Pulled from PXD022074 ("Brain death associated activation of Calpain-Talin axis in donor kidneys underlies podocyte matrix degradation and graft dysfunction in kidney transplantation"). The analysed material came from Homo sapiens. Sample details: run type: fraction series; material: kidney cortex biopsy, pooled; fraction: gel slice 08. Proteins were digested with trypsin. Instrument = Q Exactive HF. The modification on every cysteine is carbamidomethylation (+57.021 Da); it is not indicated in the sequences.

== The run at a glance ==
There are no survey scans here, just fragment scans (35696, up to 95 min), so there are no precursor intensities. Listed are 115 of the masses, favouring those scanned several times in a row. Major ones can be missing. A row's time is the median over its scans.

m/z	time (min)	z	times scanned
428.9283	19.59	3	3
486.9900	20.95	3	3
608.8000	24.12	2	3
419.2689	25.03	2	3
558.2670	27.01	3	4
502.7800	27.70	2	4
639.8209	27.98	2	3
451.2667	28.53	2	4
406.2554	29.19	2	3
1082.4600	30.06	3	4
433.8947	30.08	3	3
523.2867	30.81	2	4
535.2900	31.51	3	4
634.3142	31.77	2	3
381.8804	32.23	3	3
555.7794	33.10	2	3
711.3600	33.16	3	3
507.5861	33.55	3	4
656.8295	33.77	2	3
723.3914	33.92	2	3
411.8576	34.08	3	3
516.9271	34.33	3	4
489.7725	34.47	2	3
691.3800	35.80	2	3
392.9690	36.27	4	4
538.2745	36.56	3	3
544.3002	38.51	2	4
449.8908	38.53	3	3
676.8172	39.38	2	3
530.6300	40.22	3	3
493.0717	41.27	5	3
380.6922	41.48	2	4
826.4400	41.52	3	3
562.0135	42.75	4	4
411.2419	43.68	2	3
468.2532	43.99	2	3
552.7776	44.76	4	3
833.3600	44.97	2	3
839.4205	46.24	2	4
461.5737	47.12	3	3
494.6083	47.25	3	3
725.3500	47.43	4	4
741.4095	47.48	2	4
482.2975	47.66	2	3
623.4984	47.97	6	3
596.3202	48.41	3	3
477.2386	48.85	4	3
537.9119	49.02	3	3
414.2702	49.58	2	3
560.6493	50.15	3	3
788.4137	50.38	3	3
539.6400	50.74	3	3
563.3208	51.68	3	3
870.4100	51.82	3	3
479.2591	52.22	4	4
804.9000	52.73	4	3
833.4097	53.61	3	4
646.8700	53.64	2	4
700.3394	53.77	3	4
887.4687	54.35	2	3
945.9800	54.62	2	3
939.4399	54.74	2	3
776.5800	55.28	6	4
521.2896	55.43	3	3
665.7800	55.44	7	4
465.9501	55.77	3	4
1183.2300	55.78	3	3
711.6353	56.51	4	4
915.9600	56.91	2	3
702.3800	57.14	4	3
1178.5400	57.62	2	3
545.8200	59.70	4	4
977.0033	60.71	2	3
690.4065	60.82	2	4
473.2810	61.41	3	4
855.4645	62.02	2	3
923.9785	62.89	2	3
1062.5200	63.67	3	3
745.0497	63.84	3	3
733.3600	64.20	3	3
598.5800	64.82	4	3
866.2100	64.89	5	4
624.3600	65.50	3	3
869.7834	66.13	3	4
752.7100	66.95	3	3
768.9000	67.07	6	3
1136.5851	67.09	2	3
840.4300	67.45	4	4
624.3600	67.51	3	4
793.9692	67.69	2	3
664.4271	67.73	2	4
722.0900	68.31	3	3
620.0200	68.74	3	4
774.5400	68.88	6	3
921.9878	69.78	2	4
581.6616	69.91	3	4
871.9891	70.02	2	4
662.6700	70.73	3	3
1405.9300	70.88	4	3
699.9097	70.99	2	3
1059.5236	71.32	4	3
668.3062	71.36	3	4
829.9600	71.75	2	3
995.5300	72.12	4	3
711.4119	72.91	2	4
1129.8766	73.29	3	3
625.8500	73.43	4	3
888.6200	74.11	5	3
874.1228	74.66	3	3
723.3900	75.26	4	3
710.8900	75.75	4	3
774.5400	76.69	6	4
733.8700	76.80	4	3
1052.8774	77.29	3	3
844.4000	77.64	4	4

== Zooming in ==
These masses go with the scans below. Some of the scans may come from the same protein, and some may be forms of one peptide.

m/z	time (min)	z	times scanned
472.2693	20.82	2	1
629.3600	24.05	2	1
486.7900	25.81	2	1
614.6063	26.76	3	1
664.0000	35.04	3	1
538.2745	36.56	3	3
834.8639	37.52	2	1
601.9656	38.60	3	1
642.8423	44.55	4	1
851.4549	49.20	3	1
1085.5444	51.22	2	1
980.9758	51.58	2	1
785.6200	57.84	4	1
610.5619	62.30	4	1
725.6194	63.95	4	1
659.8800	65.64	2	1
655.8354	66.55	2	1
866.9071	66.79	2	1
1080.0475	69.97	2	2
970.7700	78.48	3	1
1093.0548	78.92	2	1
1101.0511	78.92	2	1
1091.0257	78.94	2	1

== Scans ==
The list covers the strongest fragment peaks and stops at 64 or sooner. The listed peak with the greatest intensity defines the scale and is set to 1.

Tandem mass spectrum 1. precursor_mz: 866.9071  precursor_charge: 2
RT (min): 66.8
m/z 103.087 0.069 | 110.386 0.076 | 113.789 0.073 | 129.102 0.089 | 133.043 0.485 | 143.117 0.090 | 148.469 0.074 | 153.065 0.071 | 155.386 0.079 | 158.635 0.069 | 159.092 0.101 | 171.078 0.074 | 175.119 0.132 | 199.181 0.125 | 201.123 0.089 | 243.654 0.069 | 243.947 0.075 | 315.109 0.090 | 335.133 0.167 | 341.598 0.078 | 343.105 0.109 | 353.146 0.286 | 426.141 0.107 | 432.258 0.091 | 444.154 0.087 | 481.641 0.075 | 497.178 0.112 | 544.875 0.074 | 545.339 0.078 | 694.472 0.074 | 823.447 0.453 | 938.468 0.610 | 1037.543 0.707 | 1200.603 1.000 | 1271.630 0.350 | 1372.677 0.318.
Possible peptides:
#1 EACTAYVDFMISVAR (confident)
Protein: Neprilysin (MME, P08473)
What each peak is:
m/z 103.087 0.069 n/a | 110.386 0.076 n/a | 113.789 0.073 n/a | 129.102 0.089 n/a | 133.043 0.485 immonium C(cam) | 143.117 0.090 n/a | 148.469 0.074 n/a | 153.065 0.071 n/a | 155.386 0.079 n/a | 158.635 0.069 n/a | 159.092 0.101 n/a | 171.078 0.074 n/a | 175.119 0.132 y1 | 199.181 0.125 n/a | 201.123 0.089 internal IS | 243.654 0.069 n/a | 243.947 0.075 n/a | 315.109 0.090 n/a | 335.133 0.167 n/a | 341.598 0.078 n/a | 343.105 0.109 b3-H2O | 353.146 0.286 n/a | 426.141 0.107 n/a | 432.258 0.091 y4 | 444.154 0.087 b4-H2O | 481.641 0.075 n/a | 497.178 0.112 n/a | 544.875 0.074 n/a | 545.339 0.078 y5 | 694.472 0.074 n/a | 823.447 0.453 y7 | 938.468 0.610 y8 | 1037.543 0.707 y9 | 1200.603 1.000 y10 | 1271.630 0.350 y11 | 1372.677 0.318 y12.

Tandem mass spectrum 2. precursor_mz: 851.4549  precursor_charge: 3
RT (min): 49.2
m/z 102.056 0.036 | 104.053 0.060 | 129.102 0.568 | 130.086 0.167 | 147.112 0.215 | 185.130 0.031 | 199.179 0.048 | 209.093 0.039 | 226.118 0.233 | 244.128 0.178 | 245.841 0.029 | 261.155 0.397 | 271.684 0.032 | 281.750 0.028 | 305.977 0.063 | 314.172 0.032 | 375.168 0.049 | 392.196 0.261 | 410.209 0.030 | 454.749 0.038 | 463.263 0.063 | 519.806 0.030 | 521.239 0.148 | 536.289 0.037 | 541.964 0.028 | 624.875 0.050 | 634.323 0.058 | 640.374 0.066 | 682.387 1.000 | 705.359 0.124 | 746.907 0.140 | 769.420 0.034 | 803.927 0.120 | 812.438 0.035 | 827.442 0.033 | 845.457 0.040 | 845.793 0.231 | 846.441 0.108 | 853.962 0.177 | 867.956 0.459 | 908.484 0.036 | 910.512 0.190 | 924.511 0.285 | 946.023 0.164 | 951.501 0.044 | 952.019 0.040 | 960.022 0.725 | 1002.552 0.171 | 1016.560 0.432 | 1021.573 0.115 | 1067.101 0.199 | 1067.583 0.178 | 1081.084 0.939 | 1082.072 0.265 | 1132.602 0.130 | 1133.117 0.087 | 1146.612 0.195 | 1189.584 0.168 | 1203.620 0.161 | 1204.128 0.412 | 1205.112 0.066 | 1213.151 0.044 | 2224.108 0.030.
Possible peptides:
#1 LIRQEERLPIDENQLALEMNK (confident)
Protein: Neprilysin (MME, P08473)
What each peak is:
m/z 102.056 0.036 immonium E | 104.053 0.060 immonium M | 129.102 0.568 y1-H2O | 130.086 0.167 y1-NH3 | 147.112 0.215 y1 | 185.130 0.031 internal LA | 199.179 0.048 a2 | 209.093 0.039 n/a | 226.118 0.233 n/a | 244.128 0.178 y2-NH3 | 245.841 0.029 n/a | 261.155 0.397 y2 | 271.684 0.032 n/a | 281.750 0.028 n/a | 305.977 0.063 n/a | 314.172 0.032 internal ALE | 375.168 0.049 y3-NH3 | 392.196 0.261 y3 | 410.209 0.030 n/a | 454.749 0.038 b7-NH3++ | 463.263 0.063 b7++ | 519.806 0.030 b8++ | 521.239 0.148 y4 | 536.289 0.037 n/a | 541.964 0.028 n/a | 624.875 0.050 b10++ | 634.323 0.058 y5 | 640.374 0.066 b5 | 682.387 1.000 b11++ | 705.359 0.124 y6 | 746.907 0.140 b12++ | 769.420 0.034 b6 | 803.927 0.120 b13++ | 812.438 0.035 n/a | 827.442 0.033 n/a | 845.457 0.040 p-H2O+++ | 845.793 0.231 n/a | 846.441 0.108 n/a | 853.962 0.177 n/a | 867.956 0.459 b14++ | 908.484 0.036 b7-NH3 | 910.512 0.190 n/a | 924.511 0.285 n/a | 946.023 0.164 n/a | 951.501 0.044 b16-NH3++ | 952.019 0.040 n/a | 960.022 0.725 b16++ | 1002.552 0.171 n/a | 1016.560 0.432 b17++ | 1021.573 0.115 b8-NH3 | 1067.101 0.199 n/a | 1067.583 0.178 n/a | 1081.084 0.939 b18++ | 1082.072 0.265 n/a | 1132.602 0.130 n/a | 1133.117 0.087 n/a | 1146.612 0.195 b19++ | 1189.584 0.168 y10 | 1203.620 0.161 b20++ | 1204.128 0.412 b20++ isotope | 1205.112 0.066 n/a | 1213.151 0.044 n/a | 2224.108 0.030 n/a.

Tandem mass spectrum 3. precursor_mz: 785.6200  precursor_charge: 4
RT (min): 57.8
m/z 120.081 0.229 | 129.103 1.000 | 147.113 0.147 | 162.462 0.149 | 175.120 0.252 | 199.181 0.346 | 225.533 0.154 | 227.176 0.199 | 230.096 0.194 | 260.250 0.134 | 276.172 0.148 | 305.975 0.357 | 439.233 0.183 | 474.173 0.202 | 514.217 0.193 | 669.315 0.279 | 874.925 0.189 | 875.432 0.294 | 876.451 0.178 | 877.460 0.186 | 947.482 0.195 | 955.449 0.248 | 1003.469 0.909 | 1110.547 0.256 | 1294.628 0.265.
Possible peptides:
#1 LIQNM[Oxidation]DATTEPCTDFFKYACGGWLKR selected as M+1 (likely)
#2 LIQN[Deamidated]M[Oxidation]DATTEPCTDFFKYACGGWLKR (unlikely)
The 1 Da shift has two readings: isotope or deamidation.
Protein: Neprilysin (MME, P08473)
What each peak is (top candidate):
m/z 120.081 0.229 immonium F | 129.103 1.000 n/a | 147.113 0.147 n/a | 162.462 0.149 n/a | 175.120 0.252 y1 | 199.181 0.346 a2 | 225.533 0.154 n/a | 227.176 0.199 b2 | 230.096 0.194 n/a | 260.250 0.134 n/a | 276.172 0.148 internal FK | 305.975 0.357 n/a | 439.233 0.183 internal FKY | 474.173 0.202 n/a | 514.217 0.193 n/a | 669.315 0.279 y16+++ | 874.925 0.189 y14++ | 875.432 0.294 y14++ isotope | 876.451 0.178 y7 | 877.460 0.186 y7 isotope | 947.482 0.195 y8 | 955.449 0.248 n/a | 1003.469 0.909 y16++ | 1110.547 0.256 y9 | 1294.628 0.265 n/a.

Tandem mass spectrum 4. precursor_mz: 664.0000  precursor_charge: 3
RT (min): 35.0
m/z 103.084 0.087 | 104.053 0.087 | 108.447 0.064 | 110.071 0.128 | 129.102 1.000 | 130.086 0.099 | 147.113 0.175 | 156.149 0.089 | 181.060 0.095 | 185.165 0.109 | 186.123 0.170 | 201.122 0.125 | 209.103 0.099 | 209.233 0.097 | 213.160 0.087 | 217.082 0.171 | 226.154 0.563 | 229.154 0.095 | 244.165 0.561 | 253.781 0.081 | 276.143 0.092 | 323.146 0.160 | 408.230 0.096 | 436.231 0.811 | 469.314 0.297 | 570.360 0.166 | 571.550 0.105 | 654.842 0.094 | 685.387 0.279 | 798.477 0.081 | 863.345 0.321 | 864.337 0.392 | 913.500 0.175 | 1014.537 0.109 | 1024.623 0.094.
Possible peptides:
#1 GKSESQMDITDIN[Deamidated]TPKPK (confident)
Protein: Neprilysin (MME, P08473)
What each peak is:
m/z 103.084 0.087 n/a | 104.053 0.087 immonium M | 108.447 0.064 n/a | 110.071 0.128 n/a | 129.102 1.000 y1-H2O | 130.086 0.099 y1-NH3 | 147.113 0.175 y1 | 156.149 0.089 n/a | 181.060 0.095 n/a | 185.165 0.109 n/a | 186.123 0.170 b2 | 201.122 0.125 n/a | 209.103 0.099 n/a | 209.233 0.097 n/a | 213.160 0.087 n/a | 217.082 0.171 n/a | 226.154 0.563 y2-H2O | 229.154 0.095 n/a | 244.165 0.561 y2 | 253.781 0.081 n/a | 276.143 0.092 n/a | 323.146 0.160 n/a | 408.230 0.096 n/a | 436.231 0.811 n/a | 469.314 0.297 y4 | 570.360 0.166 y5 | 571.550 0.105 n/a | 654.842 0.094 n/a | 685.387 0.279 y6 | 798.477 0.081 y7 | 863.345 0.321 b8 | 864.337 0.392 n/a | 913.500 0.175 y8 | 1014.537 0.109 y9 | 1024.623 0.094 n/a.

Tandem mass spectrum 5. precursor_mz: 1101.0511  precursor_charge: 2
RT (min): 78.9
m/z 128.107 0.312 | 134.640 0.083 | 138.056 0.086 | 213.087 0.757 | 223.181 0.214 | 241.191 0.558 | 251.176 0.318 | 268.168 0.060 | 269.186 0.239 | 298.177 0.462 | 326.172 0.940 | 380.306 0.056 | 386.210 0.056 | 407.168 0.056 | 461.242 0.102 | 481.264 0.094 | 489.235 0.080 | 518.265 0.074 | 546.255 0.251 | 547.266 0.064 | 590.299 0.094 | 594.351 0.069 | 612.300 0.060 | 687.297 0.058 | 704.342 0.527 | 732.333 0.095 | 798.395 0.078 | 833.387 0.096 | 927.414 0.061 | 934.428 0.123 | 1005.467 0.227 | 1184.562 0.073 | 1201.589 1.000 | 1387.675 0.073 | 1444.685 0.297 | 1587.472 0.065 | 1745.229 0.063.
Possible peptides:
#1 [Acetyl]-LLPDIYGWPVATENWEQK (probable)
Protein: Neprilysin (MME, P08473)
What each peak is:
m/z 128.107 0.312 a1 | 134.640 0.083 n/a | 138.056 0.086 n/a | 213.087 0.757 internal PD | 223.181 0.214 n/a | 241.191 0.558 a2 | 251.176 0.318 b2-H2O | 268.168 0.060 internal PVA | 269.186 0.239 b2 | 298.177 0.462 n/a | 326.172 0.940 internal LPD | 380.306 0.056 n/a | 386.210 0.056 y3-H2O | 407.168 0.056 n/a | 461.242 0.102 n/a | 481.264 0.094 b4 | 489.235 0.080 internal PDIY | 518.265 0.074 n/a | 546.255 0.251 internal PDIYG | 547.266 0.064 n/a | 590.299 0.094 y4 | 594.351 0.069 b5 | 612.300 0.060 internal PVATEN | 687.297 0.058 y5-NH3 | 704.342 0.527 y5 | 732.333 0.095 internal PDIYGW | 798.395 0.078 n/a | 833.387 0.096 y6 | 927.414 0.061 n/a | 934.428 0.123 y7 | 1005.467 0.227 y8 | 1184.562 0.073 y10-NH3 | 1201.589 1.000 y10 | 1387.675 0.073 y11 | 1444.685 0.297 y12 | 1587.472 0.065 n/a | 1745.229 0.063 n/a.

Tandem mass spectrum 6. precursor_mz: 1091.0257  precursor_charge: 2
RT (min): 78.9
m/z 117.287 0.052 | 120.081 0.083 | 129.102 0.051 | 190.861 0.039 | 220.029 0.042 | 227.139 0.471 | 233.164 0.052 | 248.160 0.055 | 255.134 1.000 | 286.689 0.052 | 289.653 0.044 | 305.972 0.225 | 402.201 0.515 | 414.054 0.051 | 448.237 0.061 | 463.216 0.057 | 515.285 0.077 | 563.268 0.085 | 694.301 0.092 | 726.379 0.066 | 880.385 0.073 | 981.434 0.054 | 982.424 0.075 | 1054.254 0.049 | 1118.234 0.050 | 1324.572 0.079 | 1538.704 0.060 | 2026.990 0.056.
Possible peptides:
#1 [Delta:H(2)C(2)]-EVFIQTLDDLTWMDAETK (probable)
Protein: Neprilysin (MME, P08473)
What each peak is:
m/z 117.287 0.052 n/a | 120.081 0.083 immonium F | 129.102 0.051 y1-H2O | 190.861 0.039 n/a | 220.029 0.042 n/a | 227.139 0.471 a2 | 233.164 0.052 n/a | 248.160 0.055 y2 | 255.134 1.000 b2 | 286.689 0.052 n/a | 289.653 0.044 n/a | 305.972 0.225 n/a | 402.201 0.515 b3 | 414.054 0.051 n/a | 448.237 0.061 y4 | 463.216 0.057 n/a | 515.285 0.077 b4 | 563.268 0.085 y5 | 694.301 0.092 y6 | 726.379 0.066 b6-H2O | 880.385 0.073 y7 | 981.434 0.054 y8 | 982.424 0.075 n/a | 1054.254 0.049 n/a | 1118.234 0.050 n/a | 1324.572 0.079 y11 | 1538.704 0.060 y13 | 2026.990 0.056 n/a.

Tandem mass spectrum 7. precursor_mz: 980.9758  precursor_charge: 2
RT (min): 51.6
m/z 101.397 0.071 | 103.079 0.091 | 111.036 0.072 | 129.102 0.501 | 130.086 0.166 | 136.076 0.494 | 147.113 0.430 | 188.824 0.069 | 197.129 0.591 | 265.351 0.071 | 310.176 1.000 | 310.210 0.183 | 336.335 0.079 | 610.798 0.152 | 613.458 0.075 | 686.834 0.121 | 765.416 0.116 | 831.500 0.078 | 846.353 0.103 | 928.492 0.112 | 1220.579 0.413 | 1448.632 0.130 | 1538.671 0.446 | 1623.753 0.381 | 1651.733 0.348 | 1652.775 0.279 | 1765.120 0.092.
Possible peptides:
#1 [Delta:H(2)C(2)]-LGLPSRDYYECTGIYK (likely)
Protein: Neprilysin (MME, P08473), if the peptide is right
What each peak is:
m/z 101.397 0.071 n/a | 103.079 0.091 n/a | 111.036 0.072 n/a | 129.102 0.501 y1-H2O | 130.086 0.166 y1-NH3 | 136.076 0.494 immonium Y | 147.113 0.430 y1 | 188.824 0.069 n/a | 197.129 0.591 b2 | 265.351 0.071 n/a | 310.176 1.000 y2 | 310.210 0.183 b3 | 336.335 0.079 n/a | 610.798 0.152 b10++ | 613.458 0.075 n/a | 686.834 0.121 n/a | 765.416 0.116 b7 | 831.500 0.078 n/a | 846.353 0.103 n/a | 928.492 0.112 b8 | 1220.579 0.413 b10 | 1448.632 0.130 n/a | 1538.671 0.446 b13 | 1623.753 0.381 n/a | 1651.733 0.348 y13 | 1652.775 0.279 n/a | 1765.120 0.092 n/a.

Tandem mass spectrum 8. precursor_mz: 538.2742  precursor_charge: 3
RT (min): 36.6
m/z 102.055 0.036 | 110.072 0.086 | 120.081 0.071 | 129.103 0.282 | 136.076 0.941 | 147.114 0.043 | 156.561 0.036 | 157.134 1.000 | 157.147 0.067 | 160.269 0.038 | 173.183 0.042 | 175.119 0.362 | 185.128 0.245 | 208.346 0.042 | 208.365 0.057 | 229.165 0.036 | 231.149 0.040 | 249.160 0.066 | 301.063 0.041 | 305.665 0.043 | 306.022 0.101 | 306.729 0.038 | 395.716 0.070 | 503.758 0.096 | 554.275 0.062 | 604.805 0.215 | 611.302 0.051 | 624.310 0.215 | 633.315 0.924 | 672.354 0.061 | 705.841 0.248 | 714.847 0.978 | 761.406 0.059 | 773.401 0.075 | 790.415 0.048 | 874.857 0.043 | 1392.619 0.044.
Possible peptides:
#1 ALYGTTSETATWRR (confident)
Protein: Neprilysin (MME, P08473)
What each peak is:
m/z 102.055 0.036 immonium E | 110.072 0.086 n/a | 120.081 0.071 n/a | 129.103 0.282 n/a | 136.076 0.941 immonium Y | 147.114 0.043 n/a | 156.561 0.036 n/a | 157.134 1.000 a2 | 157.147 0.067 n/a | 160.269 0.038 n/a | 173.183 0.042 n/a | 175.119 0.362 y1 | 185.128 0.245 b2 | 208.346 0.042 n/a | 208.365 0.057 n/a | 229.165 0.036 n/a | 231.149 0.040 n/a | 249.160 0.066 n/a | 301.063 0.041 n/a | 305.665 0.043 n/a | 306.022 0.101 n/a | 306.729 0.038 n/a | 395.716 0.070 y6++ | 503.758 0.096 y8++ | 554.275 0.062 y9++ | 604.805 0.215 y10++ | 611.302 0.051 n/a | 624.310 0.215 y11-H2O++ | 633.315 0.924 y11++ | 672.354 0.061 y5-NH3 | 705.841 0.248 y12-H2O++ | 714.847 0.978 y12++ | 761.406 0.059 n/a | 773.401 0.075 y6-NH3 | 790.415 0.048 n/a | 874.857 0.043 n/a | 1392.619 0.044 n/a.

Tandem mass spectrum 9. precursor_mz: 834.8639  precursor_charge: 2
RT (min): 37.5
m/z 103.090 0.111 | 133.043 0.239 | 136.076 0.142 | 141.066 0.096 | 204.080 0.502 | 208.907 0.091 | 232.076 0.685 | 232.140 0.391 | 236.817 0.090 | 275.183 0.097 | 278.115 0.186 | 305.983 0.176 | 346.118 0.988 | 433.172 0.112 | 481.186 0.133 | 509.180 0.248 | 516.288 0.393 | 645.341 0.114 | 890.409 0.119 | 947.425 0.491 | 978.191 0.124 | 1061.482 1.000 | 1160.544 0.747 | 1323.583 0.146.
Possible peptides:
#1 CANYVNGNMENAVGR (confident)
Protein: Neprilysin (MME, P08473)
What each peak is:
m/z 103.090 0.111 n/a | 133.043 0.239 a1 | 136.076 0.142 immonium Y | 141.066 0.096 n/a | 204.080 0.502 a2 | 208.907 0.091 n/a | 232.076 0.685 b2 | 232.140 0.391 y2 | 236.817 0.090 n/a | 275.183 0.097 n/a | 278.115 0.186 internal NY | 305.983 0.176 n/a | 346.118 0.988 b3 | 433.172 0.112 n/a | 481.186 0.133 a4 | 509.180 0.248 b4 | 516.288 0.393 y5 | 645.341 0.114 y6 | 890.409 0.119 y8 | 947.425 0.491 y9 | 978.191 0.124 n/a | 1061.482 1.000 y10 | 1160.544 0.747 y11 | 1323.583 0.146 n/a.

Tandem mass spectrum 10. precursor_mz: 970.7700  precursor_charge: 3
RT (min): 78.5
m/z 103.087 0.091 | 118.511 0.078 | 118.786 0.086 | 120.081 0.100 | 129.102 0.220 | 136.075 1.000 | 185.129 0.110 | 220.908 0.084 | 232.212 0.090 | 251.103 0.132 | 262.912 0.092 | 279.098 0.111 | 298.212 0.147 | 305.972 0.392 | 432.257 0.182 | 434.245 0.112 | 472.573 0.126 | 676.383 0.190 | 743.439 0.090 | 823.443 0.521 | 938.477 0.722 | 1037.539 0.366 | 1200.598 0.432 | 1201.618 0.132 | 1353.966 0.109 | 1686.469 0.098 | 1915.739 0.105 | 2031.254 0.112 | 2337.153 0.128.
Against scan 1, the neutral mass is about 1177.49 Da heavier. Shared peaks include scan 1's y4, y7, y8, y9 and y10.
Possible peptides:
#1 YYECTGIYKEACTAYVDFMISVAR (probable)
Protein: Neprilysin (MME, P08473)
What each peak is:
m/z 103.087 0.091 n/a | 118.511 0.078 n/a | 118.786 0.086 n/a | 120.081 0.100 immonium F | 129.102 0.220 n/a | 136.075 1.000 immonium Y | 185.129 0.110 n/a | 220.908 0.084 n/a | 232.212 0.090 n/a | 251.103 0.132 n/a | 262.912 0.092 n/a | 279.098 0.111 n/a | 298.212 0.147 n/a | 305.972 0.392 n/a | 432.257 0.182 y4 | 434.245 0.112 n/a | 472.573 0.126 n/a | 676.383 0.190 y6 | 743.439 0.090 n/a | 823.443 0.521 y7 | 938.477 0.722 y8 | 1037.539 0.366 y9 | 1200.598 0.432 y10 | 1201.618 0.132 n/a | 1353.966 0.109 n/a | 1686.469 0.098 n/a | 1915.739 0.105 n/a | 2031.254 0.112 n/a | 2337.153 0.128 n/a.

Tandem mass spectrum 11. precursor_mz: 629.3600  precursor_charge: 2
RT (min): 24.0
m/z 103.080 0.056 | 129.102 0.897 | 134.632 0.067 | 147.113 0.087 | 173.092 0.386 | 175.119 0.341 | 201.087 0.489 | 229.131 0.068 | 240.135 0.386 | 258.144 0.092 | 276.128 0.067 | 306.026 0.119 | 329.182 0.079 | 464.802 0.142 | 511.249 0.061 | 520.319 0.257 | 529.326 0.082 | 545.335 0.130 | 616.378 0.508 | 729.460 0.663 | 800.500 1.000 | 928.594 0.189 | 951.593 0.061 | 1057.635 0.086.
Possible peptides:
#1 AEEKALAIKER (confident)
Protein: Neprilysin (MME, P08473)
What each peak is:
m/z 103.080 0.056 n/a | 129.102 0.897 n/a | 134.632 0.067 n/a | 147.113 0.087 n/a | 173.092 0.386 a2 | 175.119 0.341 y1 | 201.087 0.489 b2 | 229.131 0.068 n/a | 240.135 0.386 internal EK-H2O | 258.144 0.092 internal EK | 276.128 0.067 n/a | 306.026 0.119 n/a | 329.182 0.079 internal EKA | 464.802 0.142 y8++ | 511.249 0.061 b5-H2O | 520.319 0.257 y9-H2O++ | 529.326 0.082 y9++ | 545.335 0.130 y4 | 616.378 0.508 y5 | 729.460 0.663 y6 | 800.500 1.000 y7 | 928.594 0.189 y8 | 951.593 0.061 n/a | 1057.635 0.086 y9.

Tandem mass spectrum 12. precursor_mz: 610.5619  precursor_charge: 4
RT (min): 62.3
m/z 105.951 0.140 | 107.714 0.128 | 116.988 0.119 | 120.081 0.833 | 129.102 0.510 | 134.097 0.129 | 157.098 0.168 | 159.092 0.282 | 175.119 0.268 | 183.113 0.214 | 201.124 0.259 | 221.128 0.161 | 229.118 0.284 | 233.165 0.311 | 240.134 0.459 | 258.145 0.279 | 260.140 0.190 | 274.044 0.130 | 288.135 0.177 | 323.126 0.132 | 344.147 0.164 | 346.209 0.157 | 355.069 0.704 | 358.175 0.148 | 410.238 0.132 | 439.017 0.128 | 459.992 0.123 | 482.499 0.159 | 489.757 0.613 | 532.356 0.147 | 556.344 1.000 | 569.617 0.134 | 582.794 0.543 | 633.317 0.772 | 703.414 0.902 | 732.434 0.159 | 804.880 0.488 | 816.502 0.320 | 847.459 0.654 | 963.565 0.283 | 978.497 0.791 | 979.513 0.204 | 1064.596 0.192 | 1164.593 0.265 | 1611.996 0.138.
Possible peptides:
#1 EVFIQTLDDLTWMDAETKKR (probable)
Protein: Neprilysin (MME, P08473)
What each peak is:
m/z 105.951 0.140 n/a | 107.714 0.128 n/a | 116.988 0.119 n/a | 120.081 0.833 immonium F | 129.102 0.510 n/a | 134.097 0.129 n/a | 157.098 0.168 n/a | 159.092 0.282 immonium W | 175.119 0.268 y1 | 183.113 0.214 n/a | 201.124 0.259 a2 | 221.128 0.161 n/a | 229.118 0.284 b2 | 233.165 0.311 n/a | 240.134 0.459 n/a | 258.145 0.279 n/a | 260.140 0.190 internal TW-CO | 274.044 0.130 n/a | 288.135 0.177 internal TW | 323.126 0.132 n/a | 344.147 0.164 internal LDD | 346.209 0.157 n/a | 355.069 0.704 n/a | 358.175 0.148 b3-H2O | 410.238 0.132 n/a | 439.017 0.128 n/a | 459.992 0.123 n/a | 482.499 0.159 n/a | 489.757 0.613 y8++ | 532.356 0.147 y4 | 556.344 1.000 n/a | 569.617 0.134 n/a | 582.794 0.543 y9++ | 633.317 0.772 y10++ | 703.414 0.902 n/a | 732.434 0.159 y6 | 804.880 0.488 y13++ | 816.502 0.320 n/a | 847.459 0.654 y7 | 963.565 0.283 n/a | 978.497 0.791 y8 | 979.513 0.204 n/a | 1064.596 0.192 n/a | 1164.593 0.265 n/a | 1611.996 0.138 n/a.

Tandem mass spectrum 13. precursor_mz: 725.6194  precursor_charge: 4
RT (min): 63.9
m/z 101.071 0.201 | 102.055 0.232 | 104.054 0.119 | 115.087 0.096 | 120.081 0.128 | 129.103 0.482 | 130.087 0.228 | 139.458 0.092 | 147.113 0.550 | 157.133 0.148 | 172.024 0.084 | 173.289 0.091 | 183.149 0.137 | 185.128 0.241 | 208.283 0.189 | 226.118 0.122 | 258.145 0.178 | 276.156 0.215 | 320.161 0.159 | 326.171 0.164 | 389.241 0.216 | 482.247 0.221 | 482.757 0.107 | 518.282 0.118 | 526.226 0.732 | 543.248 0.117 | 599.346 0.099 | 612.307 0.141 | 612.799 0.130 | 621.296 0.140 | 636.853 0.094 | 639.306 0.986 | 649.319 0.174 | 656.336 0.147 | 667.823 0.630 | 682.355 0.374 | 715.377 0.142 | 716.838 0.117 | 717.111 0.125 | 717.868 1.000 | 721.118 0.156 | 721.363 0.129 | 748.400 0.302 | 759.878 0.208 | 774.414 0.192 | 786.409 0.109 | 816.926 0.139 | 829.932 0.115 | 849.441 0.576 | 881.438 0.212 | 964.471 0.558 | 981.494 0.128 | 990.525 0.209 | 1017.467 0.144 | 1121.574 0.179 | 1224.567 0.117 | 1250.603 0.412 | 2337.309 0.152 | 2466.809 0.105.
Possible peptides:
#1 QEERLPIDENQLALEMNKVMELEK (confident)
Protein: Neprilysin (MME, P08473)
What each peak is:
m/z 101.071 0.201 a1 | 102.055 0.232 immonium E | 104.054 0.119 immonium M | 115.087 0.096 n/a | 120.081 0.128 n/a | 129.103 0.482 y1-H2O | 130.087 0.228 y1-NH3 | 139.458 0.092 n/a | 147.113 0.550 y1 | 157.133 0.148 internal LA-CO | 172.024 0.084 n/a | 173.289 0.091 n/a | 183.149 0.137 n/a | 185.128 0.241 internal LA | 208.283 0.189 n/a | 226.118 0.122 n/a | 258.145 0.178 y2-H2O | 276.156 0.215 y2 | 320.161 0.159 b5-NH3++ | 326.171 0.164 internal PID | 389.241 0.216 y3 | 482.247 0.221 b8-H2O++ | 482.757 0.107 n/a | 518.282 0.118 y4 | 526.226 0.732 b4-NH3 | 543.248 0.117 b4 | 599.346 0.099 n/a | 612.307 0.141 n/a | 612.799 0.130 b10++ | 621.296 0.140 n/a | 636.853 0.094 n/a | 639.306 0.986 b5-NH3 | 649.319 0.174 y5 | 656.336 0.147 b5 | 667.823 0.630 b11-H2O++ | 682.355 0.374 y11++ | 715.377 0.142 n/a | 716.838 0.117 n/a | 717.111 0.125 n/a | 717.868 1.000 y12++ | 721.118 0.156 p-H2O++++ | 721.363 0.129 p-NH3++++ | 748.400 0.302 y6 | 759.878 0.208 b13-H2O++ | 774.414 0.192 y13++ | 786.409 0.109 y20+++ | 816.926 0.139 b14-NH3++ | 829.932 0.115 y14-NH3++ | 849.441 0.576 b7-NH3 | 881.438 0.212 b15-NH3++ | 964.471 0.558 b8-NH3 | 981.494 0.128 b8 | 990.525 0.209 y8 | 1017.467 0.144 n/a | 1121.574 0.179 y9 | 1224.567 0.117 b10 | 1250.603 0.412 y10 | 2337.309 0.152 n/a | 2466.809 0.105 n/a.

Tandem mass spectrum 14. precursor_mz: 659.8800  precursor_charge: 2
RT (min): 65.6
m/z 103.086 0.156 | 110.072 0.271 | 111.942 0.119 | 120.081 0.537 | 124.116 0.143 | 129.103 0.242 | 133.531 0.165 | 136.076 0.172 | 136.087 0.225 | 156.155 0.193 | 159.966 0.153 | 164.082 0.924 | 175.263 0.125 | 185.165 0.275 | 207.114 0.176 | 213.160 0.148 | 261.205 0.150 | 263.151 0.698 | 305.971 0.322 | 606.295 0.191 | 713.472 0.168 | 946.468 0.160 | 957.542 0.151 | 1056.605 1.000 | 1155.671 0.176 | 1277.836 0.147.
Possible peptides:
#1 [Delta:H(2)C(2)]-HVVEDLIAQIR (unlikely)
Protein: Neprilysin (MME, P08473), if the peptide is right
What each peak is:
m/z 103.086 0.156 n/a | 110.072 0.271 immonium H | 111.942 0.119 n/a | 120.081 0.537 n/a | 124.116 0.143 n/a | 129.103 0.242 n/a | 133.531 0.165 n/a | 136.076 0.172 n/a | 136.087 0.225 a1 | 156.155 0.193 n/a | 159.966 0.153 n/a | 164.082 0.924 b1 | 175.263 0.125 n/a | 185.165 0.275 n/a | 207.114 0.176 n/a | 213.160 0.148 n/a | 261.205 0.150 n/a | 263.151 0.698 b2 | 305.971 0.322 n/a | 606.295 0.191 b5 | 713.472 0.168 y6 | 946.468 0.160 n/a | 957.542 0.151 y8 | 1056.605 1.000 y9 | 1155.671 0.176 y10 | 1277.836 0.147 n/a.

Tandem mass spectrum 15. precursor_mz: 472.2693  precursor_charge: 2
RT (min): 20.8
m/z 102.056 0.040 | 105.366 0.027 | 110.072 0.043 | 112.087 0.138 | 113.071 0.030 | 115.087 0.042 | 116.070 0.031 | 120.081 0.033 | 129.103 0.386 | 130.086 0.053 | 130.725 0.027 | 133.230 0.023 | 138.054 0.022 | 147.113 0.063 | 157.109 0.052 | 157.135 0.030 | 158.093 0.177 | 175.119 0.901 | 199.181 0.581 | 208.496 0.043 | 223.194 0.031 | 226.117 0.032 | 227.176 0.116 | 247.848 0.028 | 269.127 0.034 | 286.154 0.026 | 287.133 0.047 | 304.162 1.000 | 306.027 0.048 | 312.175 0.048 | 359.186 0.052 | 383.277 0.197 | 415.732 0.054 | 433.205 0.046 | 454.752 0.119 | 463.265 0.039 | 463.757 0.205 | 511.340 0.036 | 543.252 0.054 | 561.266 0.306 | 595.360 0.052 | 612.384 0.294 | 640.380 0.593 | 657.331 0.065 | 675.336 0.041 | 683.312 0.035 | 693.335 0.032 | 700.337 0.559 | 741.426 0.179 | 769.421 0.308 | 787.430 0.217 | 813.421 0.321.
Possible peptides:
#1 LIRQEER (confident)
Protein: Neprilysin (MME, P08473)
What each peak is:
m/z 102.056 0.040 immonium E | 105.366 0.027 n/a | 110.072 0.043 n/a | 112.087 0.138 immonium R-NH3 | 113.071 0.030 n/a | 115.087 0.042 n/a | 116.070 0.031 n/a | 120.081 0.033 n/a | 129.103 0.386 n/a | 130.086 0.053 n/a | 130.725 0.027 n/a | 133.230 0.023 n/a | 138.054 0.022 n/a | 147.113 0.063 n/a | 157.109 0.052 y1-H2O | 157.135 0.030 n/a | 158.093 0.177 y1-NH3 | 175.119 0.901 y1 | 199.181 0.581 a2 | 208.496 0.043 n/a | 223.194 0.031 n/a | 226.117 0.032 n/a | 227.176 0.116 b2 | 247.848 0.028 n/a | 269.127 0.034 n/a | 286.154 0.026 y2-H2O | 287.133 0.047 y2-NH3 | 304.162 1.000 y2 | 306.027 0.048 n/a | 312.175 0.048 n/a | 359.186 0.052 y5++ | 383.277 0.197 b3 | 415.732 0.054 y6++ | 433.205 0.046 y3 | 454.752 0.119 n/a | 463.265 0.039 p-H2O++ | 463.757 0.205 p-NH3++ | 511.340 0.036 b4 | 543.252 0.054 y4-H2O | 561.266 0.306 y4 | 595.360 0.052 n/a | 612.384 0.294 a5 | 640.380 0.593 b5 | 657.331 0.065 n/a | 675.336 0.041 n/a | 683.312 0.035 n/a | 693.335 0.032 n/a | 700.337 0.559 y5-NH3 | 741.426 0.179 a6 | 769.421 0.308 b6 | 787.430 0.217 n/a | 813.421 0.321 y6-NH3.

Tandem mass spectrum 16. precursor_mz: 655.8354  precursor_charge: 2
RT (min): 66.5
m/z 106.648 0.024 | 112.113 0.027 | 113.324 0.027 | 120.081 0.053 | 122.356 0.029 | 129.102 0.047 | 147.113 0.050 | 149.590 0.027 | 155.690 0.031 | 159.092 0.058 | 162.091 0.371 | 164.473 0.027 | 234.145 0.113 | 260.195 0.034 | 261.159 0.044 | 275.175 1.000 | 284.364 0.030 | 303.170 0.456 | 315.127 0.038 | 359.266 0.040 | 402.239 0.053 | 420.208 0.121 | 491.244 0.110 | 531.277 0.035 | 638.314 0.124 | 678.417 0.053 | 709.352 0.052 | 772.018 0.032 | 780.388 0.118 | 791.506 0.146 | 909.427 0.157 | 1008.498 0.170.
Possible peptides:
#1 [Delta:H(2)C(2)]-LYVEAAFAGESK (likely)
Protein: Neprilysin (MME, P08473), if the peptide is right
What each peak is:
m/z 106.648 0.024 n/a | 112.113 0.027 a1 | 113.324 0.027 n/a | 120.081 0.053 immonium F | 122.356 0.029 n/a | 129.102 0.047 y1-H2O | 147.113 0.050 y1 | 149.590 0.027 n/a | 155.690 0.031 n/a | 159.092 0.058 n/a | 162.091 0.371 n/a | 164.473 0.027 n/a | 234.145 0.113 y2 | 260.195 0.034 n/a | 261.159 0.044 n/a | 275.175 1.000 a2 | 284.364 0.030 n/a | 303.170 0.456 b2 | 315.127 0.038 n/a | 359.266 0.040 n/a | 402.239 0.053 b3 | 420.208 0.121 y4 | 491.244 0.110 y5 | 531.277 0.035 b4 | 638.314 0.124 y6 | 678.417 0.053 n/a | 709.352 0.052 y7 | 772.018 0.032 n/a | 780.388 0.118 y8 | 791.506 0.146 n/a | 909.427 0.157 y9 | 1008.498 0.170 y10.

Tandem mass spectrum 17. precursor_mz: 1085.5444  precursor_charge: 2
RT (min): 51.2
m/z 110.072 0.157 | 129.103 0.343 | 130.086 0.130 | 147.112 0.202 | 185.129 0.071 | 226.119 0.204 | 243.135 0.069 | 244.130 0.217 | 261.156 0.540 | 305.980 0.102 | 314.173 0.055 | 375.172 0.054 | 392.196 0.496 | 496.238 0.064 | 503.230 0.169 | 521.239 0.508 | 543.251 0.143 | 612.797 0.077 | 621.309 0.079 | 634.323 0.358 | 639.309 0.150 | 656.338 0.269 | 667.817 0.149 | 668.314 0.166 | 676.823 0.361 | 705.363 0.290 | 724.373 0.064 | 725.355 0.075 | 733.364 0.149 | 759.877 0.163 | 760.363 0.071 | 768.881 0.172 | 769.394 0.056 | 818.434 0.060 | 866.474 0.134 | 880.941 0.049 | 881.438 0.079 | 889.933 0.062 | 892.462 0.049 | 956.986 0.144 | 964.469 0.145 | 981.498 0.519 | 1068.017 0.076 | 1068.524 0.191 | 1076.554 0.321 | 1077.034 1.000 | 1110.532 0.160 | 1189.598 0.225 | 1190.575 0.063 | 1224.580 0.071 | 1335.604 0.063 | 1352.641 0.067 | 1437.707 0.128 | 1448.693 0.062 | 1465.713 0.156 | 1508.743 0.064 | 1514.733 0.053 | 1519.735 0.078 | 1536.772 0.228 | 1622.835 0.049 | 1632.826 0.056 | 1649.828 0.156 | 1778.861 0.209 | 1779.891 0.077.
Compared with scan 2, the neutral mass is about 382.27 Da lighter. The peaks in common include that scan's y1, y2, y3, y4, y5, y6 and y10. Shifted by that mass, divided by the ion's charge: that scan's b13++ to 612.797 (b10++ here), b14++ to 676.823 (b11++ here), b16++ to 768.881 (b13++ here), b18++ to 889.933 (b15++ here).
Possible peptides:
#1 QEERLPIDENQLALEMNK (confident)
Protein: Neprilysin (MME, P08473)
What each peak is:
m/z 110.072 0.157 n/a | 129.103 0.343 y1-H2O | 130.086 0.130 y1-NH3 | 147.112 0.202 y1 | 185.129 0.071 internal LA | 226.119 0.204 n/a | 243.135 0.069 internal LE | 244.130 0.217 y2-NH3 | 261.156 0.540 y2 | 305.980 0.102 n/a | 314.173 0.055 internal ALE | 375.172 0.054 y3-NH3 | 392.196 0.496 y3 | 496.238 0.064 n/a | 503.230 0.169 y4-H2O | 521.239 0.508 y4 | 543.251 0.143 b4 | 612.797 0.077 b10++ | 621.309 0.079 n/a | 634.323 0.358 y5 | 639.309 0.150 b5-NH3 | 656.338 0.269 b5 | 667.817 0.149 b11-H2O++ | 668.314 0.166 b11-NH3++ | 676.823 0.361 b11++ | 705.363 0.290 y6 | 724.373 0.064 b12-H2O++ | 725.355 0.075 n/a | 733.364 0.149 b12++ | 759.877 0.163 b13-H2O++ | 760.363 0.071 b13-NH3++ | 768.881 0.172 b13++ | 769.394 0.056 n/a | 818.434 0.060 y7 | 866.474 0.134 b7 | 880.941 0.049 b15-H2O++ | 881.438 0.079 b15-NH3++ | 889.933 0.062 b15++ | 892.462 0.049 y15++ | 956.986 0.144 y16++ | 964.469 0.145 b8-NH3 | 981.498 0.519 b8 | 1068.017 0.076 n/a | 1068.524 0.191 n/a | 1076.554 0.321 p-H2O++ | 1077.034 1.000 p-NH3++ | 1110.532 0.160 b9 | 1189.598 0.225 y10 | 1190.575 0.063 n/a | 1224.580 0.071 b10 | 1335.604 0.063 b11-NH3 | 1352.641 0.067 b11 | 1437.707 0.128 n/a | 1448.693 0.062 b12-NH3 | 1465.713 0.156 b12 | 1508.743 0.064 n/a | 1514.733 0.053 y13 | 1519.735 0.078 b13-NH3 | 1536.772 0.228 b13 | 1622.835 0.049 n/a | 1632.826 0.056 b14-NH3 | 1649.828 0.156 b14 | 1778.861 0.209 b15 | 1779.891 0.077 n/a.

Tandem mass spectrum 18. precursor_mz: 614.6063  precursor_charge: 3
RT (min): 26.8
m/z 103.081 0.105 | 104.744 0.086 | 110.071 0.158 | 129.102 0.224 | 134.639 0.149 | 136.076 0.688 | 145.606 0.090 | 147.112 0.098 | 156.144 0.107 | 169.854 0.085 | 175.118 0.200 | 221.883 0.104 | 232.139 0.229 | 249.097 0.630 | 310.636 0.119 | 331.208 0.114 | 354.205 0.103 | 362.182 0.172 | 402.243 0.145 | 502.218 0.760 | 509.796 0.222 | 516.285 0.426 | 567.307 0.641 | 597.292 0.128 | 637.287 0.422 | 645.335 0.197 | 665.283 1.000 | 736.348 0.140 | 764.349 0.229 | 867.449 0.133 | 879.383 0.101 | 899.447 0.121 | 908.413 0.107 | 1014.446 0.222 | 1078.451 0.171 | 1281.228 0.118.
Against scan 9, the neutral mass is about 173.08 Da heavier. Shared peaks include that scan's y2, y5 and y6.
Possible peptides:
#1 RCANYVN[Deamidated]GNM[Oxidation]ENAVGR (probable)
Protein: Neprilysin (MME, P08473)
What each peak is:
m/z 103.081 0.105 n/a | 104.744 0.086 n/a | 110.071 0.158 n/a | 129.102 0.224 n/a | 134.639 0.149 n/a | 136.076 0.688 immonium Y | 145.606 0.090 n/a | 147.112 0.098 n/a | 156.144 0.107 n/a | 169.854 0.085 n/a | 175.118 0.200 y1 | 221.883 0.104 n/a | 232.139 0.229 y2 | 249.097 0.630 n/a | 310.636 0.119 n/a | 331.208 0.114 y3 | 354.205 0.103 n/a | 362.182 0.172 n/a | 402.243 0.145 y4 | 502.218 0.760 b4 | 509.796 0.222 n/a | 516.285 0.426 y5 | 567.307 0.641 n/a | 597.292 0.128 n/a | 637.287 0.422 a5 | 645.335 0.197 y6 | 665.283 1.000 b5 | 736.348 0.140 a6 | 764.349 0.229 b6 | 867.449 0.133 n/a | 879.383 0.101 b7 | 899.447 0.121 n/a | 908.413 0.107 n/a | 1014.446 0.222 n/a | 1078.451 0.171 y10 | 1281.228 0.118 n/a.

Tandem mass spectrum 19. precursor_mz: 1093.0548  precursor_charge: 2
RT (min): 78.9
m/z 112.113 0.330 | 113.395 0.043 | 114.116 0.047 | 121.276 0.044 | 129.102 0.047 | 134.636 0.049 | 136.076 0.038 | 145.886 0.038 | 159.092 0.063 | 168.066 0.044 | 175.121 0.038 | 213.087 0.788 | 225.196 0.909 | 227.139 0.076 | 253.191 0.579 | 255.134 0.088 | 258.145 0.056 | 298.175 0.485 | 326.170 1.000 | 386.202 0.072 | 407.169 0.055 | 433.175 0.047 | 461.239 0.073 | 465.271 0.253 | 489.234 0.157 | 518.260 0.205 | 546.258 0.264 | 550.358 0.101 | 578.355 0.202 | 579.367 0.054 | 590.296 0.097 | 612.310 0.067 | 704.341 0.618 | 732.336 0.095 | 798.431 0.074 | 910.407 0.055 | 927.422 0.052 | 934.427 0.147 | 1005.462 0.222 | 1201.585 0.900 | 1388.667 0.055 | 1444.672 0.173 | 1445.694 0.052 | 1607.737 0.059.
Against scan 5, the neutral mass is about 15.99 Da lighter. Shared peaks include that scan's y4, y5, y7, y8, y10 and y12. Moved by the same mass: scan 5's b2 to 253.191, b4 to 465.271, b5 to 578.355.
Possible peptides:
#1 [Delta:H(2)C(2)]-LLPDIYGWPVATENWEQK (probable)
Protein: Neprilysin (MME, P08473)
What each peak is:
m/z 112.113 0.330 a1 | 113.395 0.043 n/a | 114.116 0.047 n/a | 121.276 0.044 n/a | 129.102 0.047 y1-H2O | 134.636 0.049 n/a | 136.076 0.038 immonium Y | 145.886 0.038 n/a | 159.092 0.063 immonium W | 168.066 0.044 n/a | 175.121 0.038 n/a | 213.087 0.788 internal PD | 225.196 0.909 a2 | 227.139 0.076 n/a | 253.191 0.579 b2 | 255.134 0.088 n/a | 258.145 0.056 y2-NH3 | 298.175 0.485 n/a | 326.170 1.000 internal LPD | 386.202 0.072 y3-H2O | 407.169 0.055 internal YGW | 433.175 0.047 n/a | 461.239 0.073 n/a | 465.271 0.253 b4 | 489.234 0.157 internal PDIY | 518.260 0.205 n/a | 546.258 0.264 internal PDIYG | 550.358 0.101 a5 | 578.355 0.202 b5 | 579.367 0.054 n/a | 590.296 0.097 y4 | 612.310 0.067 n/a | 704.341 0.618 y5 | 732.336 0.095 internal PDIYGW | 798.431 0.074 n/a | 910.407 0.055 n/a | 927.422 0.052 n/a | 934.427 0.147 y7 | 1005.462 0.222 y8 | 1201.585 0.900 y10 | 1388.667 0.055 n/a | 1444.672 0.173 y12 | 1445.694 0.052 n/a | 1607.737 0.059 y13.

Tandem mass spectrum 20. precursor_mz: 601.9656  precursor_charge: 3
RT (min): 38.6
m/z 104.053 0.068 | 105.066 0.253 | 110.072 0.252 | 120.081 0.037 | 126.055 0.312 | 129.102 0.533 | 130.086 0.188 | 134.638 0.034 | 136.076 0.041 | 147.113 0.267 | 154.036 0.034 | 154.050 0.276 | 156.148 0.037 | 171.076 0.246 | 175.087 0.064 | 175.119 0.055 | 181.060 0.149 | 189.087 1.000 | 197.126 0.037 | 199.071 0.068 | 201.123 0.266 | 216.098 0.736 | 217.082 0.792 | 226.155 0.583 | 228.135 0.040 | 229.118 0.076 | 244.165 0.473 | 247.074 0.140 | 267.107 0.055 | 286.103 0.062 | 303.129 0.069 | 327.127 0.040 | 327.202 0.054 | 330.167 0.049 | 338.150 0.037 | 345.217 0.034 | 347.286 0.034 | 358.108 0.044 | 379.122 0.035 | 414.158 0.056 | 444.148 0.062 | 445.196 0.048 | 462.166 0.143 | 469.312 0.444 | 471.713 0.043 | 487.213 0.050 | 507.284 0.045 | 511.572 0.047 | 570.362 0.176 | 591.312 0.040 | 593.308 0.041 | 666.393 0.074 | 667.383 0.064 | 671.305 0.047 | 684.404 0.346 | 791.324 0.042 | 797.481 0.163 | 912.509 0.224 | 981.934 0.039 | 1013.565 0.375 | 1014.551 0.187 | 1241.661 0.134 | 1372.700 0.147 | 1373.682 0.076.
Relative to scan 4, the neutral mass is about 186.10 Da lighter. Recurring here: scan 4's y1, y2, y4 and y5.
Possible peptides:
#1 SESQMDITDINTPKPK (confident)
Protein: Neprilysin (MME, P08473)
What each peak is:
m/z 104.053 0.068 immonium M | 105.066 0.253 n/a | 110.072 0.252 n/a | 120.081 0.037 n/a | 126.055 0.312 n/a | 129.102 0.533 y1-H2O | 130.086 0.188 y1-NH3 | 134.638 0.034 n/a | 136.076 0.041 n/a | 147.113 0.267 y1 | 154.036 0.034 n/a | 154.050 0.276 n/a | 156.148 0.037 n/a | 171.076 0.246 n/a | 175.087 0.064 n/a | 175.119 0.055 n/a | 181.060 0.149 n/a | 189.087 1.000 a2 | 197.126 0.037 n/a | 199.071 0.068 b2-H2O | 201.123 0.266 internal DI-CO | 216.098 0.736 internal SQ | 217.082 0.792 b2 | 226.155 0.583 y2-H2O | 228.135 0.040 internal IN | 229.118 0.076 internal DI | 244.165 0.473 y2 | 247.074 0.140 internal MD | 267.107 0.055 n/a | 286.103 0.062 b3-H2O | 303.129 0.069 n/a | 327.127 0.040 n/a | 327.202 0.054 internal TPK | 330.167 0.049 internal DIT | 338.150 0.037 n/a | 345.217 0.034 n/a | 347.286 0.034 n/a | 358.108 0.044 n/a | 379.122 0.035 n/a | 414.158 0.056 b4-H2O | 444.148 0.062 n/a | 445.196 0.048 n/a | 462.166 0.143 internal SQMD | 469.312 0.444 y4 | 471.713 0.043 n/a | 487.213 0.050 n/a | 507.284 0.045 y9++ | 511.572 0.047 n/a | 570.362 0.176 y5 | 591.312 0.040 n/a | 593.308 0.041 n/a | 666.393 0.074 y6-H2O | 667.383 0.064 y6-NH3 | 671.305 0.047 n/a | 684.404 0.346 y6 | 791.324 0.042 b7 | 797.481 0.163 y7 | 912.509 0.224 y8 | 981.934 0.039 n/a | 1013.565 0.375 y9 | 1014.551 0.187 n/a | 1241.661 0.134 y11 | 1372.700 0.147 y12 | 1373.682 0.076 n/a.

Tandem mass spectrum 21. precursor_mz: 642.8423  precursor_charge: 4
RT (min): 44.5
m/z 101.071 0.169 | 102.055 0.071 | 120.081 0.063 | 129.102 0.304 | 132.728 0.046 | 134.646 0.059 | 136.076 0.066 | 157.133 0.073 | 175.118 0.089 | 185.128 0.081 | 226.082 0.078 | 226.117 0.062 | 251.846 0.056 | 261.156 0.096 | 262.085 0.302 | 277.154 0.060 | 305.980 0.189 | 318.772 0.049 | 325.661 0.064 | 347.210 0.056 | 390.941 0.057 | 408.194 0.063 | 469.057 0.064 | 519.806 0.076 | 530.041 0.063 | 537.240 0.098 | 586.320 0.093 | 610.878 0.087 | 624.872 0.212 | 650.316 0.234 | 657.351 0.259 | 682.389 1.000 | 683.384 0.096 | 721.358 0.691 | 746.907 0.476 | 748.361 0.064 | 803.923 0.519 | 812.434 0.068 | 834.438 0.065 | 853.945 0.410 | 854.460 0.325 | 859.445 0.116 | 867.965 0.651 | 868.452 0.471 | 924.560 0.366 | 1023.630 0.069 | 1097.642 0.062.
Compared with scan 2, the neutral mass is about 16.00 Da heavier. Shared peaks include scan 2's b8++, b10++, b11++, b12++, b13++, b14++ and y2. Shifted by that mass: scan 2's y3 to 408.194, y4 to 537.240, y5 to 650.316, y6 to 721.358.
Possible peptides:
#1 LIRQEERLPIDENQLALEM[Oxidation]NK (confident)
Protein: Neprilysin (MME, P08473)
What each peak is:
m/z 101.071 0.169 immonium Q | 102.055 0.071 immonium E | 120.081 0.063 n/a | 129.102 0.304 y1-H2O | 132.728 0.046 n/a | 134.646 0.059 n/a | 136.076 0.066 n/a | 157.133 0.073 internal LA-CO | 175.118 0.089 n/a | 185.128 0.081 internal LA | 226.082 0.078 n/a | 226.117 0.062 n/a | 251.846 0.056 n/a | 261.156 0.096 y2 | 262.085 0.302 internal M[Oxidation]N | 277.154 0.060 n/a | 305.980 0.189 n/a | 318.772 0.049 n/a | 325.661 0.064 y5++ | 347.210 0.056 n/a | 390.941 0.057 n/a | 408.194 0.063 y3 | 469.057 0.064 n/a | 519.806 0.076 b8++ | 530.041 0.063 n/a | 537.240 0.098 y4 | 586.320 0.093 y5-CH4SO | 610.878 0.087 n/a | 624.872 0.212 b10++ | 650.316 0.234 y5 | 657.351 0.259 n/a | 682.389 1.000 b11++ | 683.384 0.096 n/a | 721.358 0.691 y6 | 746.907 0.476 b12++ | 748.361 0.064 n/a | 803.923 0.519 b13++ | 812.434 0.068 n/a | 834.438 0.065 y7 | 853.945 0.410 n/a | 854.460 0.325 n/a | 859.445 0.116 b14-NH3++ | 867.965 0.651 b14++ | 868.452 0.471 n/a | 924.560 0.366 n/a | 1023.630 0.069 n/a | 1097.642 0.062 n/a.

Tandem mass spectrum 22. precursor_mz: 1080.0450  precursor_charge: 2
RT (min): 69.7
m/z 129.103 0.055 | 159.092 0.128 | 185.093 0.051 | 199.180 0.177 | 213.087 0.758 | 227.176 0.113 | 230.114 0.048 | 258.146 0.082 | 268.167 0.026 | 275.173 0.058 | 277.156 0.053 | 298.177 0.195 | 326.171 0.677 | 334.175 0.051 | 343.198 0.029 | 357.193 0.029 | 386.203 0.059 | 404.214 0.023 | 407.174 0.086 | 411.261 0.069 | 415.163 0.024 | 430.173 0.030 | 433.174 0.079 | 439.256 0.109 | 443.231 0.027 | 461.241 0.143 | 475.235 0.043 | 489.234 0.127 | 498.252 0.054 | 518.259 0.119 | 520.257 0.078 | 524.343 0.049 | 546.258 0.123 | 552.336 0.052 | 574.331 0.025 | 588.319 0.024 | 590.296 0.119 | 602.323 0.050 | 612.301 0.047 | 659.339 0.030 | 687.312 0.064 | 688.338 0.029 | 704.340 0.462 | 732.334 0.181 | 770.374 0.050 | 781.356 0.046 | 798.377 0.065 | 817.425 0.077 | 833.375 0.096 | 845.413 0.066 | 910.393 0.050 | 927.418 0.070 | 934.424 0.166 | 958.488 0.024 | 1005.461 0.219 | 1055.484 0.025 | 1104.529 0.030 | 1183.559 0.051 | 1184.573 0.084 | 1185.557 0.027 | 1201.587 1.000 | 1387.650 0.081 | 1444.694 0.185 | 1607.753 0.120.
Relative to scan 19, the neutral mass is about 26.02 Da lighter. The peaks in common include that scan's y4, y5, y7, y8, y10, y12 and y13. Shifted by that mass: scan 19's b2 to 227.176, b4 to 439.256, b5 to 552.336.
Possible peptides:
#1 LLPDIYGWPVATENWEQK (confident)
Protein: Neprilysin (MME, P08473)
What each peak is:
m/z 129.103 0.055 y1-H2O | 159.092 0.128 immonium W | 185.093 0.051 internal PD-CO | 199.180 0.177 a2 | 213.087 0.758 internal PD | 227.176 0.113 b2 | 230.114 0.048 n/a | 258.146 0.082 y2-NH3 | 268.167 0.026 internal PVA | 275.173 0.058 y2 | 277.156 0.053 internal IY | 298.177 0.195 n/a | 326.171 0.677 internal LPD | 334.175 0.051 internal IYG | 343.198 0.029 n/a | 357.193 0.029 n/a | 386.203 0.059 y3-H2O | 404.214 0.023 y3 | 407.174 0.086 internal YGW | 411.261 0.069 a4 | 415.163 0.024 n/a | 430.173 0.030 internal ENW | 433.174 0.079 n/a | 439.256 0.109 b4 | 443.231 0.027 n/a | 461.241 0.143 n/a | 475.235 0.043 n/a | 489.234 0.127 internal PDIY | 498.252 0.054 n/a | 518.259 0.119 n/a | 520.257 0.078 internal IYGW | 524.343 0.049 a5 | 546.258 0.123 internal PDIYG | 552.336 0.052 b5 | 574.331 0.025 n/a | 588.319 0.024 n/a | 590.296 0.119 y4 | 602.323 0.050 n/a | 612.301 0.047 internal PVATEN | 659.339 0.030 n/a | 687.312 0.064 y5-NH3 | 688.338 0.029 n/a | 704.340 0.462 y5 | 732.334 0.181 internal PDIYGW | 770.374 0.050 n/a | 781.356 0.046 n/a | 798.377 0.065 n/a | 817.425 0.077 n/a | 833.375 0.096 y6 | 845.413 0.066 n/a | 910.393 0.050 n/a | 927.418 0.070 n/a | 934.424 0.166 y7 | 958.488 0.024 b8 | 1005.461 0.219 y8 | 1055.484 0.025 n/a | 1104.529 0.030 y9 | 1183.559 0.051 y10-H2O | 1184.573 0.084 y10-NH3 | 1185.557 0.027 n/a | 1201.587 1.000 y10 | 1387.650 0.081 y11 | 1444.694 0.185 y12 | 1607.753 0.120 y13.

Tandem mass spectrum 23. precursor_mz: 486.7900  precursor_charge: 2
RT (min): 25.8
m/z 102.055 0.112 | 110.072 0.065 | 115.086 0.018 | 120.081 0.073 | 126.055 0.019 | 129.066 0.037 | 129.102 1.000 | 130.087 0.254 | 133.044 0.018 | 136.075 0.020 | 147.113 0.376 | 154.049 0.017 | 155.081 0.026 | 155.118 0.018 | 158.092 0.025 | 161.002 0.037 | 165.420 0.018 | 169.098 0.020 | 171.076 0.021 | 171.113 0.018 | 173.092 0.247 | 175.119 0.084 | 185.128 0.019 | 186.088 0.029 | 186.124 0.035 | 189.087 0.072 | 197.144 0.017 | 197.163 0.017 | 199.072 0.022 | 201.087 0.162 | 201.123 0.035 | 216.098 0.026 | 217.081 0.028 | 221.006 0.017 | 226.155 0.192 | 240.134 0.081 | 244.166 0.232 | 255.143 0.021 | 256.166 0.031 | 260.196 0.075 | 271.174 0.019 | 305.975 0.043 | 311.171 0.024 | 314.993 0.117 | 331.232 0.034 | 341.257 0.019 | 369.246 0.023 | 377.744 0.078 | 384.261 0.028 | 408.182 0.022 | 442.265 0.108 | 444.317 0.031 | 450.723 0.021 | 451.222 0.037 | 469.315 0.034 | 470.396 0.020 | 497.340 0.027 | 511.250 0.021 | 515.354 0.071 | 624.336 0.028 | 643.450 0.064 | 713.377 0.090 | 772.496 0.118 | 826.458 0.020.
Against scan 11, the neutral mass is about 285.14 Da lighter. Shared peaks include that scan's b2. Moved by the same mass: that scan's y4 to 260.196 (y2 here), y5 to 331.232 (y3 here), y6 to 444.317 (y4 here), y7 to 515.354 (y5 here), y8 to 643.450 (y6 here).
Possible peptides:
#1 AEEKALAIK (confident)
Protein: Neprilysin (MME, P08473)
What each peak is:
m/z 102.055 0.112 immonium E | 110.072 0.065 n/a | 115.086 0.018 n/a | 120.081 0.073 n/a | 126.055 0.019 n/a | 129.066 0.037 n/a | 129.102 1.000 y1-H2O | 130.087 0.254 y1-NH3 | 133.044 0.018 n/a | 136.075 0.020 n/a | 147.113 0.376 y1 | 154.049 0.017 n/a | 155.081 0.026 n/a | 155.118 0.018 n/a | 158.092 0.025 n/a | 161.002 0.037 n/a | 165.420 0.018 n/a | 169.098 0.020 n/a | 171.076 0.021 n/a | 171.113 0.018 n/a | 173.092 0.247 a2 | 175.119 0.084 n/a | 185.128 0.019 n/a | 186.088 0.029 n/a | 186.124 0.035 n/a | 189.087 0.072 n/a | 197.144 0.017 n/a | 197.163 0.017 n/a | 199.072 0.022 n/a | 201.087 0.162 b2 | 201.123 0.035 n/a | 216.098 0.026 n/a | 217.081 0.028 n/a | 221.006 0.017 n/a | 226.155 0.192 n/a | 240.134 0.081 n/a | 244.166 0.232 n/a | 255.143 0.021 n/a | 256.166 0.031 internal ALA | 260.196 0.075 y2 | 271.174 0.019 n/a | 305.975 0.043 n/a | 311.171 0.024 n/a | 314.993 0.117 n/a | 331.232 0.034 y3 | 341.257 0.019 n/a | 369.246 0.023 internal ALAI | 377.744 0.078 y7-H2O++ | 384.261 0.028 internal KALA | 408.182 0.022 n/a | 442.265 0.108 y8-H2O++ | 444.317 0.031 y4 | 450.723 0.021 n/a | 451.222 0.037 n/a | 469.315 0.034 n/a | 470.396 0.020 n/a | 497.340 0.027 n/a | 511.250 0.021 b5-H2O | 515.354 0.071 y5 | 624.336 0.028 b6-H2O | 643.450 0.064 y6 | 713.377 0.090 b7 | 772.496 0.118 y7 | 826.458 0.020 b8.

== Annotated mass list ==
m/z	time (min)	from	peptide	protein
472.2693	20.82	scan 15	LIRQEER	MME
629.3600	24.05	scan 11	AEEKALAIKER	MME
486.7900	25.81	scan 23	AEEKALAIK	MME
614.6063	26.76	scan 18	RCANYVN[Deamidated]GNM[Oxidation]ENAVGR	MME
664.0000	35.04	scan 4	GKSESQMDITDIN[Deamidated]TPKPK	MME
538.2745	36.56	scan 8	ALYGTTSETATWRR	MME
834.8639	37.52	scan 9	CANYVNGNMENAVGR	MME
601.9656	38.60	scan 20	SESQMDITDINTPKPK	MME
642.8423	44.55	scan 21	LIRQEERLPIDENQLALEM[Oxidation]NK	MME
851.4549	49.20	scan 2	LIRQEERLPIDENQLALEMNK	MME
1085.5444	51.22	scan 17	QEERLPIDENQLALEMNK	MME
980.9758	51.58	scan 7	[Delta:H(2)C(2)]-LGLPSRDYYECTGIYK (uncertain)	MME, if the peptide is right
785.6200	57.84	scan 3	LIQNM[Oxidation]DATTEPCTDFFKYACGGWLKR selected as M+1 (uncertain)	MME
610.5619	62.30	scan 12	EVFIQTLDDLTWMDAETKKR	MME
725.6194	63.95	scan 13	QEERLPIDENQLALEMNKVMELEK	MME
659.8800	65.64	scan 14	[Delta:H(2)C(2)]-HVVEDLIAQIR (only a guess)	MME, if the peptide is right
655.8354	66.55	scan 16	[Delta:H(2)C(2)]-LYVEAAFAGESK (uncertain)	MME, if the peptide is right
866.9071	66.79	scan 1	EACTAYVDFMISVAR	MME
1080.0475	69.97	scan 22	LLPDIYGWPVATENWEQK	MME
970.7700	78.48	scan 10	YYECTGIYKEACTAYVDFMISVAR	MME
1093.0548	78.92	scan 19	[Delta:H(2)C(2)]-LLPDIYGWPVATENWEQK	MME
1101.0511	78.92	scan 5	[Acetyl]-LLPDIYGWPVATENWEQK	MME
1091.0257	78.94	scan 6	[Delta:H(2)C(2)]-EVFIQTLDDLTWMDAETK	MME

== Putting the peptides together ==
- Scans 1, 2, 3, 4, 5, 6, 8, 9, 10, 11, 12, 13, 15, 17, 18, 19, 20, 21, 22 and 23: 17 peptides of Neprilysin (MME, P08473). These scans cover residues 2-19, 69-94, 160-177, 231-281, 397-425 and 449-479 of its 750 residues. Scans 7, 14 and 16 may belong here too.